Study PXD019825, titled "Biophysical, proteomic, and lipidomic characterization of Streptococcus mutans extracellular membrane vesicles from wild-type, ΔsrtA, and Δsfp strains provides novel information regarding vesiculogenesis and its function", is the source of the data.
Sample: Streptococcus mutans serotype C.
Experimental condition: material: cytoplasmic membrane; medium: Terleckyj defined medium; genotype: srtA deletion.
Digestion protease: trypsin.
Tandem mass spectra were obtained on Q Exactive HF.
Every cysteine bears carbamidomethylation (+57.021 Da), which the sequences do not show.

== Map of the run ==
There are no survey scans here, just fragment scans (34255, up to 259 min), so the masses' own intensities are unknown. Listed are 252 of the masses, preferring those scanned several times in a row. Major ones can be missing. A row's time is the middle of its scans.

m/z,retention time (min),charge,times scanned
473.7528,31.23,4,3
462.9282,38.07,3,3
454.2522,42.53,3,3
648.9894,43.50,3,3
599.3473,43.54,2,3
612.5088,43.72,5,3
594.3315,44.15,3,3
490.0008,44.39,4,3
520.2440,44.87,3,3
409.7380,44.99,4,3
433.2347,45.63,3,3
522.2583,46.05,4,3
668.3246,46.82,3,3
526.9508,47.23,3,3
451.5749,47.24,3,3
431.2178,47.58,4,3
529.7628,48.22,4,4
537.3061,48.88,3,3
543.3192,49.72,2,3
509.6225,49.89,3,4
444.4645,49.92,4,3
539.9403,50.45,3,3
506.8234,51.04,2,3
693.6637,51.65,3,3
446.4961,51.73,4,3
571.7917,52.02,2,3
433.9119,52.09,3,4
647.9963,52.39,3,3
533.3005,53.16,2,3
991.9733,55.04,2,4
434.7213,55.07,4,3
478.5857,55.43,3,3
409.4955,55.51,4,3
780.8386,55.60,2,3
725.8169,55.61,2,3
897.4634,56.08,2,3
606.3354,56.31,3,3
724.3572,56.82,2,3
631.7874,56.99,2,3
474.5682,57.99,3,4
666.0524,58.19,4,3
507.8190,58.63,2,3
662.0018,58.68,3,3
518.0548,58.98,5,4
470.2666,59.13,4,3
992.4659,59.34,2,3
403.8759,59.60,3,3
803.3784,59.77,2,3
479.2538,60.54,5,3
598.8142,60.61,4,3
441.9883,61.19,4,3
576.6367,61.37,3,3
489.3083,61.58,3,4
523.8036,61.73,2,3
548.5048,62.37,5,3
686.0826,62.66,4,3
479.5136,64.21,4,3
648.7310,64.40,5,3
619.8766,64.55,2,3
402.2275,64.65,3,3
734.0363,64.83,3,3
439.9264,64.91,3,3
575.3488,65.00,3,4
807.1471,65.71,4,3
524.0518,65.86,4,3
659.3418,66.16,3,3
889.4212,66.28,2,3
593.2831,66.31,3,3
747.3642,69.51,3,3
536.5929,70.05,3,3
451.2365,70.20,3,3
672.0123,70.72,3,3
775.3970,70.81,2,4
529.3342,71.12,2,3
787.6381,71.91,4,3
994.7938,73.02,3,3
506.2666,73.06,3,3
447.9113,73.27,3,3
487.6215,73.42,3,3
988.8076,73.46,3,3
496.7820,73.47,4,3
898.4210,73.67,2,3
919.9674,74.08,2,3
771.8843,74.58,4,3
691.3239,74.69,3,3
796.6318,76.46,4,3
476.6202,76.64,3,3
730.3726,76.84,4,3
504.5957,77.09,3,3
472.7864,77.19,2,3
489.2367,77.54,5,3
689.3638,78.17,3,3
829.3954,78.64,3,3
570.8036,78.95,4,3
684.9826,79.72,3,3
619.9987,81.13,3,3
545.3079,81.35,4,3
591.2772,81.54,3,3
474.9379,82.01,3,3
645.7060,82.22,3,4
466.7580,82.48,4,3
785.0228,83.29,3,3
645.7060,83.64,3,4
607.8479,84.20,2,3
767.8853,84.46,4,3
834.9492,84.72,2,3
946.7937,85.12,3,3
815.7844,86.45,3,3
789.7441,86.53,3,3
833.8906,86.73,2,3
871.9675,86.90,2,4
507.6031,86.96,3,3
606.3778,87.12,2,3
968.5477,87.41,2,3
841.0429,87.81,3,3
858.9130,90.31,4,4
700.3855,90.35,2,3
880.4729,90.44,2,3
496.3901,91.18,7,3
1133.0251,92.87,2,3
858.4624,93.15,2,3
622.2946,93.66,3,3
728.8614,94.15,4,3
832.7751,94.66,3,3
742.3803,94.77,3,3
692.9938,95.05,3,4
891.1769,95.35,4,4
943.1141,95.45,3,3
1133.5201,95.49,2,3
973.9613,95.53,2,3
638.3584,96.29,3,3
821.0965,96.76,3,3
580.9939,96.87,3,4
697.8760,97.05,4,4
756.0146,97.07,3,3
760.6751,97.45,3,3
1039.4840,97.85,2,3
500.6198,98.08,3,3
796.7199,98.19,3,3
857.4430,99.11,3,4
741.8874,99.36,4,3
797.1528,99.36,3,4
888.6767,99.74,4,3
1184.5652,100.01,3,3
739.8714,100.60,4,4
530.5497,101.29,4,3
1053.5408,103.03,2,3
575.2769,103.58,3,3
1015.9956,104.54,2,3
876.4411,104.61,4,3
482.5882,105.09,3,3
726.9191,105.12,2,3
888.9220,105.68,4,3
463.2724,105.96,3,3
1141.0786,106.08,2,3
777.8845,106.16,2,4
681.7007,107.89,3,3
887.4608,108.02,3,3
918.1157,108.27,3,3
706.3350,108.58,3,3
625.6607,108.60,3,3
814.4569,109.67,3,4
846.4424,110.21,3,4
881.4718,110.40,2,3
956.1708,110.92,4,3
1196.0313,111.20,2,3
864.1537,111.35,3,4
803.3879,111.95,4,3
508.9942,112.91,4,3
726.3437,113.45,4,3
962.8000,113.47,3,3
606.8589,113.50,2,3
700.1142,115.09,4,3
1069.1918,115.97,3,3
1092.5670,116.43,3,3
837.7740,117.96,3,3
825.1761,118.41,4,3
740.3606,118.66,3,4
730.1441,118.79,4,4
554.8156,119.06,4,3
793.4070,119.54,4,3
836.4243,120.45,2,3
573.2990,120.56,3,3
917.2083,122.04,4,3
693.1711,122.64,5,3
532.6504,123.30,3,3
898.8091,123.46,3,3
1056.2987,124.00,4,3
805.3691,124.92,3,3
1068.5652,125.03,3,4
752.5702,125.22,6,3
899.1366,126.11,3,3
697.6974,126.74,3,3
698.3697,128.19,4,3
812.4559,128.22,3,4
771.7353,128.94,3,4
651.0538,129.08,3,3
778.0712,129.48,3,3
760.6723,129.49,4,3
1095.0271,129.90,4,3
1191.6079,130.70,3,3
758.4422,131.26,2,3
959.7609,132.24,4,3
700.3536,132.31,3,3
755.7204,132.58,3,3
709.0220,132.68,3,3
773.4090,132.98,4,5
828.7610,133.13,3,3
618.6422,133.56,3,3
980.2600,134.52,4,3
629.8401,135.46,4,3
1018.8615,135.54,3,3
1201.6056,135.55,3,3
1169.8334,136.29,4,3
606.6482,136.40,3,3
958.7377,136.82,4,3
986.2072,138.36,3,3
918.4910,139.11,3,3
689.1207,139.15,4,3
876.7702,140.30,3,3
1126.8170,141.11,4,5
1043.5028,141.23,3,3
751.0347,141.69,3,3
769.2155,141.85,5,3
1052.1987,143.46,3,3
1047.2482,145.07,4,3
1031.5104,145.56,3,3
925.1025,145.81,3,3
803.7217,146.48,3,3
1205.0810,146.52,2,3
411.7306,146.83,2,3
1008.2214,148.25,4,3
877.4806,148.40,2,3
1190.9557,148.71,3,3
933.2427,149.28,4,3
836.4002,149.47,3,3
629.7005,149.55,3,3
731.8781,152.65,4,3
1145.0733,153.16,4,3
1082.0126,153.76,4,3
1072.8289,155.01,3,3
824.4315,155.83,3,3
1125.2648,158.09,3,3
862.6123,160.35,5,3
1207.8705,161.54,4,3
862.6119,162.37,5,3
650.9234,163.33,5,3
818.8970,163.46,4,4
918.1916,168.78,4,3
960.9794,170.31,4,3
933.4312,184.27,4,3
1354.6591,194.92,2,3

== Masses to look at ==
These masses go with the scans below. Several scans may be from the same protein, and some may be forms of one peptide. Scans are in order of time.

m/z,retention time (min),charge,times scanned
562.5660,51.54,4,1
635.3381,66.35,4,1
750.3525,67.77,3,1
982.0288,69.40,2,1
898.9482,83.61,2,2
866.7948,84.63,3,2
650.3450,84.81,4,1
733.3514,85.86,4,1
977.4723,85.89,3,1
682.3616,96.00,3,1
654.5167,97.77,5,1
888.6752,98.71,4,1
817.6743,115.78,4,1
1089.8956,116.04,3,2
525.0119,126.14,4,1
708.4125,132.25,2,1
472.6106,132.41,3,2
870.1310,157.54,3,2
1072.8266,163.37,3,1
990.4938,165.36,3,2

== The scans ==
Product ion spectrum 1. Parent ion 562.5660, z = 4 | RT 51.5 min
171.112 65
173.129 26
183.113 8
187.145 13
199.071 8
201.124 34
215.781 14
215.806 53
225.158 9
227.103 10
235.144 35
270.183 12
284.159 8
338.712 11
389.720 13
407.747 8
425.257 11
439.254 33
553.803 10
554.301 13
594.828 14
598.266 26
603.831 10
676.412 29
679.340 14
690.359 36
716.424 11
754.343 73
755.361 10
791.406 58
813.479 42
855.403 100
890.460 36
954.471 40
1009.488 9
Ion assignments:
187.15 → y3++
716.42 → y6
813.48 → y7
389.72 → b7++
439.25 → b8++
603.83 → b11++
594.83 → b11-H2O++
Leading candidate: KRAVGHEVIDTLDPSQQIIK [0.90]

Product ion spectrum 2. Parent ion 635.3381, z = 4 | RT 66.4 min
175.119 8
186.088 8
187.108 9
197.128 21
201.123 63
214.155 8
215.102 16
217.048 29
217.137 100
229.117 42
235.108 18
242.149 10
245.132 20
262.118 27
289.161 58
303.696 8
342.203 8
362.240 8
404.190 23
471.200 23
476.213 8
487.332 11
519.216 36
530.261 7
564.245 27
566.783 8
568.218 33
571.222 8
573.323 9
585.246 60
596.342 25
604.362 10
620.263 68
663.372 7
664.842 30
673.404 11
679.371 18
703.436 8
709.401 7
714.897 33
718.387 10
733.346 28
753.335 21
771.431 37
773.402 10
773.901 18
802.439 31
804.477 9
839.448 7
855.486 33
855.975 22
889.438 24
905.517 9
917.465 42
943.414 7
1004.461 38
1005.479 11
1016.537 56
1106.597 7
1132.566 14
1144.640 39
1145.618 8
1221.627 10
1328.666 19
Ion assignments:
487.33 → y4
673.40 → y6
802.44 → y7
917.47 → y8
1016.54 → y9
1144.64 → y10
679.37 → y12++
714.90 → y13++
771.43 → y14++
855.49 → y16++
245.13 → b2
217.14 → a2
471.20 → int. PGMAN
585.25 → int. PGMANN
Leading candidate: MIPGMANNPALANVKVDEGEIARK [0.90]

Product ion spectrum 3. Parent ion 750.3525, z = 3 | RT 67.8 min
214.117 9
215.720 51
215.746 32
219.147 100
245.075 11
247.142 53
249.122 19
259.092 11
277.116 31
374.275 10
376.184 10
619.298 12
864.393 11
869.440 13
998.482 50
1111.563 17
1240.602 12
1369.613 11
Ion assignments:
374.28 → y3
869.44 → y7
998.48 → y8
1111.56 → y9
1240.60 → y10
247.14 → b2
376.18 → b3
219.15 → a2
245.08 → int. DE
249.12 → int. FE-CO
259.09 → int. EE
277.12 → int. FE
Leading candidate: VFEFLDEEEIEDENHKVK [0.90]

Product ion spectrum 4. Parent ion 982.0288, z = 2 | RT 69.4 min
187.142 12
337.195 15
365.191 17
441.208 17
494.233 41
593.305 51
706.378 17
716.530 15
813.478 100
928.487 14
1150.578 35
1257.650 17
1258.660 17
Ion assignments:
813.48 → y7
1257.65 → y11
365.19 → b4
494.23 → b5
593.31 → b6
706.38 → b7
1150.58 → b11
337.20 → a4
441.21 → int. PSQQ
1258.66 → y11 M+1
Leading candidate: AVGHEVIDTLDPSQQIIK [0.90]

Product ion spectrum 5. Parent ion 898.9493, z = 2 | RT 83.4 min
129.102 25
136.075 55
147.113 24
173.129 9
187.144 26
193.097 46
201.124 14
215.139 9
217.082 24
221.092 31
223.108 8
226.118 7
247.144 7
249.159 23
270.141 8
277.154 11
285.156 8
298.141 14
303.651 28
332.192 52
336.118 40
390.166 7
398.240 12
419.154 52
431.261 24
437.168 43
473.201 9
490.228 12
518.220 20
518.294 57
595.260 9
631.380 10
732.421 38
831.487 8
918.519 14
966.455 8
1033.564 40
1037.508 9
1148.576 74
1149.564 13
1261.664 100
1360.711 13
Ion assignments:
147.11 → y1
332.19 → y3
431.26 → y4
518.29 → y5
631.38 → y6
732.42 → y7
831.49 → y8
918.52 → y9
1033.56 → y10
1148.58 → y11
1261.66 → y12
1360.71 → y13
221.09 → b2
336.12 → b3
437.17 → b4
129.10 → y1-H2O
419.15 → b4-H2O
518.22 → b5-H2O
193.10 → a2
173.13 → int. TV-CO
187.14 → int. TL-CO
201.12 → int. TV
215.14 → int. TL
217.08 → int. DT
285.16 → int. VGQ
136.08 → immonium Y
Leading candidate: GYDTVLDDSVTLSVGQK [0.99]

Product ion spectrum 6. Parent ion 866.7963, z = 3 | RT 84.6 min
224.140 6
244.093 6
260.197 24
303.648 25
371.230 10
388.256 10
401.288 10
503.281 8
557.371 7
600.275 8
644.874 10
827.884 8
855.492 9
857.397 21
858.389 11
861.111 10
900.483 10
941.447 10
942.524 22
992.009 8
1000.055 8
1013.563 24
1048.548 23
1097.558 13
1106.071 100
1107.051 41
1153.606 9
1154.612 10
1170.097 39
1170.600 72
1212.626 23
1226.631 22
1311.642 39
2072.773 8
Ion assignments:
260.20 → y2
388.26 → y3
503.28 → y4
855.49 → y8
1000.06 → y18++
600.28 → b5
941.45 → b8
1311.64 → b12
992.01 → b18++
1048.55 → b19++
1106.07 → b20++
1170.10 → b21++
1226.63 → b22++
371.23 → y3-NH3
942.52 → y17-H2O++
1097.56 → b20-NH3++
861.11 → p-NH3+++
244.09 → int. EN
1170.60 → b21++ M+1
Leading candidate: EENARPLMIAADIYRPAAIDQLK [0.90]

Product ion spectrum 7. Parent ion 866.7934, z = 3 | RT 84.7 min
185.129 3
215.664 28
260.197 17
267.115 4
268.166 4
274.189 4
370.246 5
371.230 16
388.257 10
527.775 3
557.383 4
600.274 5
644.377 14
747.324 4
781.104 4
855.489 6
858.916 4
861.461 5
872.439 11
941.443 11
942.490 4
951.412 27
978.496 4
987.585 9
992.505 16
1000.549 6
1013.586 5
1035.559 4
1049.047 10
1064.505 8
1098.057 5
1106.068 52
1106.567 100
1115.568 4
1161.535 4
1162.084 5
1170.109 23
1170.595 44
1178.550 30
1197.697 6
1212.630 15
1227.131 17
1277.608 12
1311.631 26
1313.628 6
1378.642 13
Same precursor as scan 6 and at about the same time. The peaks in common include scan 6's b5, b8, b12, b20++, b21++, y2, y3 and y8.
Ion assignments:
260.20 → y2
388.26 → y3
855.49 → y8
644.38 → y11++
600.27 → b5
941.44 → b8
527.78 → b9++
1311.63 → b12
872.44 → b15++
1106.07 → b20++
1170.11 → b21++
370.25 → y3-H2O
371.23 → y3-NH3
1106.57 → b20++ M+1
Leading candidate: EENARPLMIAADIYRPAAIDQLK [0.90]

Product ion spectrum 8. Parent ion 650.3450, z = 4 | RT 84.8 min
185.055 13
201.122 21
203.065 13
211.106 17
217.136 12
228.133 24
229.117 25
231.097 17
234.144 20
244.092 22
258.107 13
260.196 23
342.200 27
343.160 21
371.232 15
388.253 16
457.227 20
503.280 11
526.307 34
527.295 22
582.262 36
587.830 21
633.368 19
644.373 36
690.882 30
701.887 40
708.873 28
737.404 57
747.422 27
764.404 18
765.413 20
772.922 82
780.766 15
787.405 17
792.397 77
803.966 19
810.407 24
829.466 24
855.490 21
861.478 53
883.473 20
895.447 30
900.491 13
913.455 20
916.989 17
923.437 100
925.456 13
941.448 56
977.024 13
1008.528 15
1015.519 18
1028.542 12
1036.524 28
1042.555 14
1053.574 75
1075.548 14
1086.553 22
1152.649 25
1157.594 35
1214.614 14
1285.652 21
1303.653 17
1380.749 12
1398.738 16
Same neutral mass as scan 7, at another charge and at about the same time. Recurring here: that scan's b8, y2, y3, y8 and y11++.
Ion assignments:
260.20 → y2
388.25 → y3
503.28 → y4
855.49 → y8
587.83 → y10++
644.37 → y11++
701.89 → y12++
737.40 → y13++
772.92 → y14++
829.47 → y15++
780.77 → y21+++
810.41 → b7
941.45 → b8
371.23 → y3-NH3
764.40 → y14-NH3++
582.26 → b5-H2O
792.40 → b7-H2O
923.44 → b8-H2O
1036.52 → b9-H2O
231.10 → a2
913.46 → a8
201.12 → int. DI-CO
229.12 → int. DI
244.09 → int. EN
258.11 → int. AAD
526.31 → int. PLMIA
Leading candidate: EENARPLMIAADIYRPAAIDQLK [0.99]

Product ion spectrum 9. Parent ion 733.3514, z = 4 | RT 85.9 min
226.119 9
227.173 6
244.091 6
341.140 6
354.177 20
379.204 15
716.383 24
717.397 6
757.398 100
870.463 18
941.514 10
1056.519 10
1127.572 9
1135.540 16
Ion assignments:
757.40 → y6
379.20 → y6++
941.51 → y8
227.17 → b2
1056.52 → b9
1127.57 → b10
226.12 → int. PQ
244.09 → int. NE
354.18 → int. PQQ
Leading candidate: LLLSHQCGFASCDSGNELAIPQQWAK [0.60]

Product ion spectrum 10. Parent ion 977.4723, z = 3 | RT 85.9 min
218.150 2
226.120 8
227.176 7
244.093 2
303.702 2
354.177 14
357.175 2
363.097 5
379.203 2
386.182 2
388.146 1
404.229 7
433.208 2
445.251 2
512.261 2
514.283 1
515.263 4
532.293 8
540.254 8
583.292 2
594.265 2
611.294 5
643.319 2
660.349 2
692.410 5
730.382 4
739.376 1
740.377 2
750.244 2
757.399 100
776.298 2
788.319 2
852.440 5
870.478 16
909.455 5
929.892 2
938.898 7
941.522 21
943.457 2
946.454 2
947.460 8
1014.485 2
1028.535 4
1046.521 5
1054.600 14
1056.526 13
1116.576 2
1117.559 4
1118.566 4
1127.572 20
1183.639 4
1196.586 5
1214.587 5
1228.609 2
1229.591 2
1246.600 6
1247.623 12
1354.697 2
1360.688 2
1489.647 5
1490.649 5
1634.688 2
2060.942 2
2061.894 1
Ion assignments:
218.15 → y2
404.23 → y3
532.29 → y4
660.35 → y5
757.40 → y6
379.20 → y6++
870.48 → y7
941.52 → y8
1054.60 → y9
1183.64 → y10
1354.70 → y12
227.18 → b2
692.41 → b6
852.44 → b7
909.46 → b8
1056.53 → b9
1127.57 → b10
1214.59 → b11
1489.65 → b13
938.90 → b17++
2060.94 → b19
515.26 → y4-NH3
643.32 → y5-NH3
740.38 → y6-NH3
2061.89 → y19-NH3
1196.59 → b11-H2O
929.89 → b17-H2O++
1028.54 → a9
226.12 → int. PQ
244.09 → int. NE
354.18 → int. PQQ
357.18 → int. NEL
363.10 → int. SCD
386.18 → int. QWA
388.15 → int. SGNE
540.25 → int. PQQW
611.29 → int. PQQWA
1490.65 → b13 M+1
Leading candidate: LLLSHQCGFASCDSGNELAIPQQWAK [0.99]

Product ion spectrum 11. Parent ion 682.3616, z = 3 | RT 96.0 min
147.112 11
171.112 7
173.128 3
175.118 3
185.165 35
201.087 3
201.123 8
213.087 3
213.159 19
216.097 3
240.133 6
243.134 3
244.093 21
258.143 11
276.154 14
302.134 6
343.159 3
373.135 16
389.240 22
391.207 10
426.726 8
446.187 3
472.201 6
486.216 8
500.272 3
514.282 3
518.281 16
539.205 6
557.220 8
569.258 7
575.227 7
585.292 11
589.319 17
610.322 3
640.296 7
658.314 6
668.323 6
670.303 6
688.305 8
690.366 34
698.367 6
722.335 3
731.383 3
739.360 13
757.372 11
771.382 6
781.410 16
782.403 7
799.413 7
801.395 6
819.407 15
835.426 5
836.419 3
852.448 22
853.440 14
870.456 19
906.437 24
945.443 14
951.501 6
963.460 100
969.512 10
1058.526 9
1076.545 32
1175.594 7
Ion assignments:
147.11 → y1
276.15 → y2
389.24 → y3
518.28 → y4
589.32 → y5
690.37 → y6
819.41 → y7
906.44 → y8
963.46 → y9
1076.55 → y10
213.16 → b2
585.29 → b5
698.37 → b6
799.41 → b7
870.46 → b8
969.51 → b9
258.14 → y2-H2O
500.27 → y4-H2O
801.40 → y7-H2O
945.44 → y9-H2O
1058.53 → y10-H2O
781.41 → b7-H2O
852.45 → b8-H2O
853.44 → b8-NH3
951.50 → b9-H2O
185.17 → a2
171.11 → int. AV
201.09 → int. AE
216.10 → int. NE-CO
243.13 → int. EL
244.09 → int. NE
302.13 → int. ETA
343.16 → int. VNE
373.14 → int. NEE
472.20 → int. VNEE
486.22 → int. NEEL
Leading candidate: IVNEELTAVLGSETAEIEK [0.99]

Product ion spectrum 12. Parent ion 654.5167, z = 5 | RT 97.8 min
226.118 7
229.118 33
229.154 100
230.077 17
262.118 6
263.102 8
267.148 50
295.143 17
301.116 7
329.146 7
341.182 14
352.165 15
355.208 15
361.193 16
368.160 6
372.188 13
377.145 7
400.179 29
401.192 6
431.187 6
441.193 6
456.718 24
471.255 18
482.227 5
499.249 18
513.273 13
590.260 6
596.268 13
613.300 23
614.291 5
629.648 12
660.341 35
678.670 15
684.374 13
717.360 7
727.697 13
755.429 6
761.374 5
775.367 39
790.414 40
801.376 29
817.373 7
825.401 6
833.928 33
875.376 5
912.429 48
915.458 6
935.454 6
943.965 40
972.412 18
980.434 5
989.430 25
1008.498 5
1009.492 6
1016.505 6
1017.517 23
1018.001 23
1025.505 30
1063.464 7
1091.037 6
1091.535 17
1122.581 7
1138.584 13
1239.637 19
Ion assignments:
355.21 → y3
513.27 → y5
660.34 → y6
775.37 → y7
912.43 → y8
456.72 → y8++
1025.51 → y9
1138.58 → y10
1239.64 → y11
684.37 → y12++
790.41 → y14++
833.93 → y15++
915.46 → y16++
943.97 → y17++
629.65 → y17+++
1017.52 → y18++
678.67 → y18+++
1091.04 → y19++
727.70 → y19+++
229.12 → b2
400.18 → b4
499.25 → b5
613.30 → b6
875.38 → b8
989.43 → b9
1008.50 → y9-NH3
825.40 → y15-NH3++
935.45 → y17-NH3++
482.23 → b5-NH3
596.27 → b6-NH3
972.41 → b9-NH3
372.19 → a4
471.26 → a5
230.08 → int. DN
262.12 → int. NF
263.10 → int. FD
267.15 → int. FF-CO
295.14 → int. FF
301.12 → int. EGN
329.15 → int. DNV
341.18 → int. PDK
352.17 → int. FFG
368.16 → int. FGY
377.15 → int. NFD
Leading candidate: VEGNVNFDNVFFGYSPDKTIIHDFSAHAK [0.99]

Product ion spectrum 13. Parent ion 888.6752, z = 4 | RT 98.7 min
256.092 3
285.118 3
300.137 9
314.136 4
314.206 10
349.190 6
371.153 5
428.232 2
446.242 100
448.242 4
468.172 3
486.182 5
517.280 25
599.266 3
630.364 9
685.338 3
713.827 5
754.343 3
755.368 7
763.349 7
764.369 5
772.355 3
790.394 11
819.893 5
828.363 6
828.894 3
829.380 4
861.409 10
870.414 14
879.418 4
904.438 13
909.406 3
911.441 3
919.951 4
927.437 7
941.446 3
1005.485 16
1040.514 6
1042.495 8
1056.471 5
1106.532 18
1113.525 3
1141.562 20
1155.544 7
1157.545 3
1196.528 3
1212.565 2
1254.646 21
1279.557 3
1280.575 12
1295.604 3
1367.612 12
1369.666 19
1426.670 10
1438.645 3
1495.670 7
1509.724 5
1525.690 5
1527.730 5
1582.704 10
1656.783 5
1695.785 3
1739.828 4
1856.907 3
Ion assignments: -
Leading candidate: unassigned

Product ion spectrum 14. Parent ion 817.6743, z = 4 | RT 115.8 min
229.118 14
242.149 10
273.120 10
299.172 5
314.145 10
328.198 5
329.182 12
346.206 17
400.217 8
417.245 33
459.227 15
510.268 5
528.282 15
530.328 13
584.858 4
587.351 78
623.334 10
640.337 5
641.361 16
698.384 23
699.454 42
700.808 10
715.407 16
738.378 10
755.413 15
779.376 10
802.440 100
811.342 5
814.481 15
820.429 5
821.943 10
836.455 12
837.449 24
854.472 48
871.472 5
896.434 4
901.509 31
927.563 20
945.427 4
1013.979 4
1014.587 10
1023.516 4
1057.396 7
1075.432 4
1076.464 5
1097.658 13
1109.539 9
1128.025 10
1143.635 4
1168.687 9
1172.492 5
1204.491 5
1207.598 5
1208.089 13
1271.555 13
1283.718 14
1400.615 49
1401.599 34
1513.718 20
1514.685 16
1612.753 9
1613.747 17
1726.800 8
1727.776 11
Ion assignments:
346.21 → y3
417.25 → y4
530.33 → y5
587.35 → y6
715.41 → y7
802.44 → y8
901.51 → y9
1014.59 → y10
1143.64 → y11
1109.54 → y21++
1207.60 → y23++
400.22 → b4
528.28 → b5
641.36 → b6
755.41 → b7
854.47 → b8
328.20 → y3-H2O
329.18 → y3-NH3
698.38 → y7-NH3
510.27 → b5-H2O
738.38 → b7-NH3
836.46 → b8-H2O
837.45 → b8-NH3
229.12 → int. VE
242.15 → int. QI
273.12 → int. SQG
299.17 → int. LGQ
314.15 → int. GQQ
Leading candidate: TLGQQINVPVFDMGTEHSAVEIVSQGLAQAK [0.99]

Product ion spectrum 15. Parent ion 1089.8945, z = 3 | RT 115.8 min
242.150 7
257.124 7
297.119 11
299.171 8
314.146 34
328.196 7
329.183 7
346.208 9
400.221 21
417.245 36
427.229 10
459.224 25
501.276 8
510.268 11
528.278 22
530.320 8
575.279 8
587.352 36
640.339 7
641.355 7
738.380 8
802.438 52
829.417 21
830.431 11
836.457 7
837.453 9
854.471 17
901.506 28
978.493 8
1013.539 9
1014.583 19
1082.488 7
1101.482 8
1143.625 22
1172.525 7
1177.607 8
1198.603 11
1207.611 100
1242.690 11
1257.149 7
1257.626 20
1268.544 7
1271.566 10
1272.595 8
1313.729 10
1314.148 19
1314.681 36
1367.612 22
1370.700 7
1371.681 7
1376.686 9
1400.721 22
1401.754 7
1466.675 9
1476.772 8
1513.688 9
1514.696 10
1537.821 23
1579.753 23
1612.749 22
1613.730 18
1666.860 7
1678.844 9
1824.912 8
The same neutral mass as scan 14, in a different charge state and at about the same time. The peaks in common include scan 14's y4, y5, y6, y8, y9, y10, y11 and y23++.
Ion assignments:
346.21 → y3
417.25 → y4
530.32 → y5
587.35 → y6
802.44 → y8
901.51 → y9
1014.58 → y10
1143.63 → y11
1242.69 → y12
1313.73 → y13
1537.82 → y15
1666.86 → y16
1824.91 → y18
978.49 → y19++
1207.61 → y23++
1257.15 → y24++
1314.15 → y25++
1370.70 → y26++
400.22 → b4
528.28 → b5
641.36 → b6
854.47 → b8
328.20 → y3-H2O
329.18 → y3-NH3
1198.60 → y23-H2O++
510.27 → b5-H2O
738.38 → b7-NH3
836.46 → b8-H2O
837.45 → b8-NH3
242.15 → int. QI
257.12 → int. QQ
299.17 → int. LGQ
314.15 → int. GQQ
427.23 → int. LGQQ
459.22 → int. PVFD
Leading candidate: TLGQQINVPVFDMGTEHSAVEIVSQGLAQAK [0.99]

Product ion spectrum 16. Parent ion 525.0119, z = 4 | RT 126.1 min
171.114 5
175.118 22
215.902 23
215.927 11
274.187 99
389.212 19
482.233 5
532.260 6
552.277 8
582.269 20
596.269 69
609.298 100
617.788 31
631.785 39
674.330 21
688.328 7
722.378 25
Ion assignments: -
Leading candidate: no confident match

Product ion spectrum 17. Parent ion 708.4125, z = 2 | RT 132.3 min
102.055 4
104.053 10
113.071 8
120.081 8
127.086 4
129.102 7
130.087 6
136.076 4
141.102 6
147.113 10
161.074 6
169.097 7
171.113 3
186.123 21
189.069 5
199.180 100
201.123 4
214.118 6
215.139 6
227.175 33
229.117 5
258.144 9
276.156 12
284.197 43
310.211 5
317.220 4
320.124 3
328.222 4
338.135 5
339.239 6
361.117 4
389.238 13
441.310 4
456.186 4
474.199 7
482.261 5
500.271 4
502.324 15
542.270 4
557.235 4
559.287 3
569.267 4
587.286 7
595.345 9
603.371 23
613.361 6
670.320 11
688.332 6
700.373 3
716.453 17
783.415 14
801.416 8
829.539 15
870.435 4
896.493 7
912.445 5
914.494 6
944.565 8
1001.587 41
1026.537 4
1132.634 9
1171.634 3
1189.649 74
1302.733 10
Ion assignments:
147.11 → y1
276.16 → y2
389.24 → y3
502.32 → y4
603.37 → y5
716.45 → y6
829.54 → y7
944.57 → y8
1001.59 → y9
1132.63 → y10
1189.65 → y11
1302.73 → y12
227.18 → b2
284.20 → b3
587.29 → b6
700.37 → b7
914.49 → b9
129.10 → y1-H2O
130.09 → y1-NH3
258.14 → y2-H2O
1171.63 → y11-H2O
896.49 → b9-H2O
199.18 → a2
559.29 → a6
161.07 → int. GM-CO
171.11 → int. LG
189.07 → int. GM
201.12 → int. DL-CO
215.14 → int. LT
229.12 → int. DL
310.21 → int. LLT-H2O
328.22 → int. LLT
361.12 → int. GMGD
441.31 → int. LLTL
102.06 → immonium E
104.05 → immonium M
Leading candidate: ILGMGDLLTLIEK [0.99]

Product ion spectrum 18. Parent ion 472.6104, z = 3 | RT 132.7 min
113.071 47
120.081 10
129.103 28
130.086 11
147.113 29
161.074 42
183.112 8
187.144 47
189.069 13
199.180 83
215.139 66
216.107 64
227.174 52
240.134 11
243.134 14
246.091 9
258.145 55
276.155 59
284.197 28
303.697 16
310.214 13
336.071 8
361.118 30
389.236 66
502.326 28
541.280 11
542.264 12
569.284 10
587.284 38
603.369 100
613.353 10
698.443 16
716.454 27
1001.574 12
Same neutral mass as scan 17, at another charge and at about the same time. Recurring here: scan 17's b6, y1, y2, y3, y4, y5, y6 and y9.
Ion assignments:
147.11 → y1
276.16 → y2
389.24 → y3
502.33 → y4
603.37 → y5
716.45 → y6
1001.57 → y9
227.17 → b2
284.20 → b3
587.28 → b6
129.10 → y1-H2O
130.09 → y1-NH3
258.15 → y2-H2O
698.44 → y6-H2O
199.18 → a2
161.07 → int. GM-CO
187.14 → int. LT-CO
189.07 → int. GM
215.14 → int. LT
243.13 → int. IE
246.09 → int. GMG
361.12 → int. GMGD
Leading candidate: ILGMGDLLTLIEK [0.99]

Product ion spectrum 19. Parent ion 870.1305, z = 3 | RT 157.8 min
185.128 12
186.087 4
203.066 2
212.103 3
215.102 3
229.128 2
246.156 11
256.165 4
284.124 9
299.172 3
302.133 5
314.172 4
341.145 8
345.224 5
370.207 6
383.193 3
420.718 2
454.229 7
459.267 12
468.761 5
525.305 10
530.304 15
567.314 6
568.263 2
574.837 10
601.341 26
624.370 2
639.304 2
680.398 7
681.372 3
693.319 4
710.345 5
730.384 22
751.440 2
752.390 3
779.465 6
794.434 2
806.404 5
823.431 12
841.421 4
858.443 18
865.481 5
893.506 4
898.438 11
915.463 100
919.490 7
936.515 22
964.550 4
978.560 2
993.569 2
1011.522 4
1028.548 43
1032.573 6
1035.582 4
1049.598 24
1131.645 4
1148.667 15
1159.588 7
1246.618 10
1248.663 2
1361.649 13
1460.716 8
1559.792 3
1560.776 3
Ion assignments:
246.16 → y2
345.22 → y3
459.27 → y4
530.30 → y5
601.34 → y6
730.38 → y7
858.44 → y8
915.46 → y9
1028.55 → y10
1159.59 → y11
1246.62 → y12
1361.65 → y13
1460.72 → y14
1559.79 → y15
185.13 → b2
256.17 → b3
370.21 → b4
710.35 → b7
823.43 → b8
936.52 → b9
1049.60 → b10
1148.67 → b11
229.13 → y2-NH3
841.42 → y8-NH3
420.72 → y8-H2O++
898.44 → y9-NH3
1011.52 → y10-NH3
693.32 → b7-NH3
806.40 → b8-NH3
919.49 → b9-NH3
1032.57 → b10-NH3
1131.65 → b11-NH3
186.09 → int. AN
203.07 → int. DS
212.10 → int. NP
215.10 → int. VD
284.12 → int. VDS-H2O
299.17 → int. LAN
302.13 → int. VDS
314.17 → int. VVD
341.15 → int. PNE
454.23 → int. PNEI
567.31 → int. PNEIL
680.40 → int. PNEILL
Leading candidate: ALANPNEILLVVDSMIGQEAANVAR [0.99]

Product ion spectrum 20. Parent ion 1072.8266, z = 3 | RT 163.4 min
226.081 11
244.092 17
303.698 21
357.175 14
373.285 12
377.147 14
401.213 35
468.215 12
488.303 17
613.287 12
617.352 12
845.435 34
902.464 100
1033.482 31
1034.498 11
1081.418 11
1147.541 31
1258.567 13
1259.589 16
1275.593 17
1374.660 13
Ion assignments:
373.29 → y3
488.30 → y4
617.35 → y5
845.44 → y7
902.46 → y8
1033.48 → y9
1147.54 → y10
1275.59 → y11
1374.66 → y12
244.09 → b2
1258.57 → y11-NH3
226.08 → b2-H2O
357.18 → int. QLD
Leading candidate: ENSFDFNDFIEQLDQVQNMGPMEDILK [0.90]

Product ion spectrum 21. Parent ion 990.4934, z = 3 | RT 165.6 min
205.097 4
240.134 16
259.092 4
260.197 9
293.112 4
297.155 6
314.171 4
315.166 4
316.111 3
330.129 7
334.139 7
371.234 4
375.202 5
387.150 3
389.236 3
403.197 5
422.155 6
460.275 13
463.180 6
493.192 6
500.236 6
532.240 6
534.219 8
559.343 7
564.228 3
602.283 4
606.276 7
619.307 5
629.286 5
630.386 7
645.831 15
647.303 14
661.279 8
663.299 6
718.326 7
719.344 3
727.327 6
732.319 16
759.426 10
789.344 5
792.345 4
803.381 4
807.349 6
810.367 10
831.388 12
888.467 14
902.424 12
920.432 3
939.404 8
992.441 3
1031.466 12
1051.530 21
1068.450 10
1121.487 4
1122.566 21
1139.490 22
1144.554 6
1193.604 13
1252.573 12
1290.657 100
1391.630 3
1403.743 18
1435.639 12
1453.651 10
Ion assignments:
260.20 → y2
389.24 → y3
315.17 → b3
371.23 → y3-H2O
297.16 → b3-H2O
Leading candidate: NSINCEFLQELNTALDYAKENLEIK [0.60]

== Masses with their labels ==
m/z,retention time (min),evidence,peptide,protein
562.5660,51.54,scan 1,KRAVGHEVIDTLDPSQQIIK,ffh
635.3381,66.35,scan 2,MIPGMANNPALANVKVDEGEIARK,ffh
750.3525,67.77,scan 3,VFEFLDEEEIEDENHKVK,ABC transporter ATP-binding protein (A0AAX1K4F0)
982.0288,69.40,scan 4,AVGHEVIDTLDPSQQIIK,ffh
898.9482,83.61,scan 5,GYDTVLDDSVTLSVGQK,ABC transporter ATP-binding protein (A0AAX1K4F0)
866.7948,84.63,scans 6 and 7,EENARPLMIAADIYRPAAIDQLK,ffh
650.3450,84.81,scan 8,EENARPLMIAADIYRPAAIDQLK,ffh
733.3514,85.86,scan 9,LLLSHQCGFASCDSGNELAIPQQWAK (uncertain),"Cobalamin-independent methionine synthase II family protein (A0AAX1K2Z1), if the peptide is right"
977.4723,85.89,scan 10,LLLSHQCGFASCDSGNELAIPQQWAK,Cobalamin-independent methionine synthase II family protein (A0AAX1K2Z1)
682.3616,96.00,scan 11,IVNEELTAVLGSETAEIEK,ffh
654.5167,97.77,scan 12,VEGNVNFDNVFFGYSPDKTIIHDFSAHAK,ABC transporter ATP-binding protein (A0AAX1K4F0)
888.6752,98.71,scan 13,unknown,-
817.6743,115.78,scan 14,TLGQQINVPVFDMGTEHSAVEIVSQGLAQAK,ffh
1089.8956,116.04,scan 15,TLGQQINVPVFDMGTEHSAVEIVSQGLAQAK,ffh
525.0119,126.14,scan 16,unknown,-
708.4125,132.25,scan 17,ILGMGDLLTLIEK,ffh
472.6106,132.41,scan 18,ILGMGDLLTLIEK,ffh
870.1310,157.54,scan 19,ALANPNEILLVVDSMIGQEAANVAR,ffh
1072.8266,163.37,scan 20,ENSFDFNDFIEQLDQVQNMGPMEDILK,a variant or close relative of ffh
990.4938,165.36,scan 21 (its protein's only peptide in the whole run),NSINCEFLQELNTALDYAKENLEIK (uncertain),"Polyketide biosynthesis enoyl-CoA hydratase (A0A4Y5R181), if the peptide is right (rests on one peptide)"

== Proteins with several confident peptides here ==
- Scans 1, 2, 4, 6, 7, 8, 11, 14, 15, 17, 18, 19 and 20: 9 peptides of Signal recognition particle protein (ffh, Q54431) or of its close relatives.
- Scans 3, 5 and 12: 3 peptides of ABC transporter ATP-binding protein (IGS65_003580, A0AAX1K4F0). These scans cover residues 318-335, 340-368 and 469-485 of its 584 residues.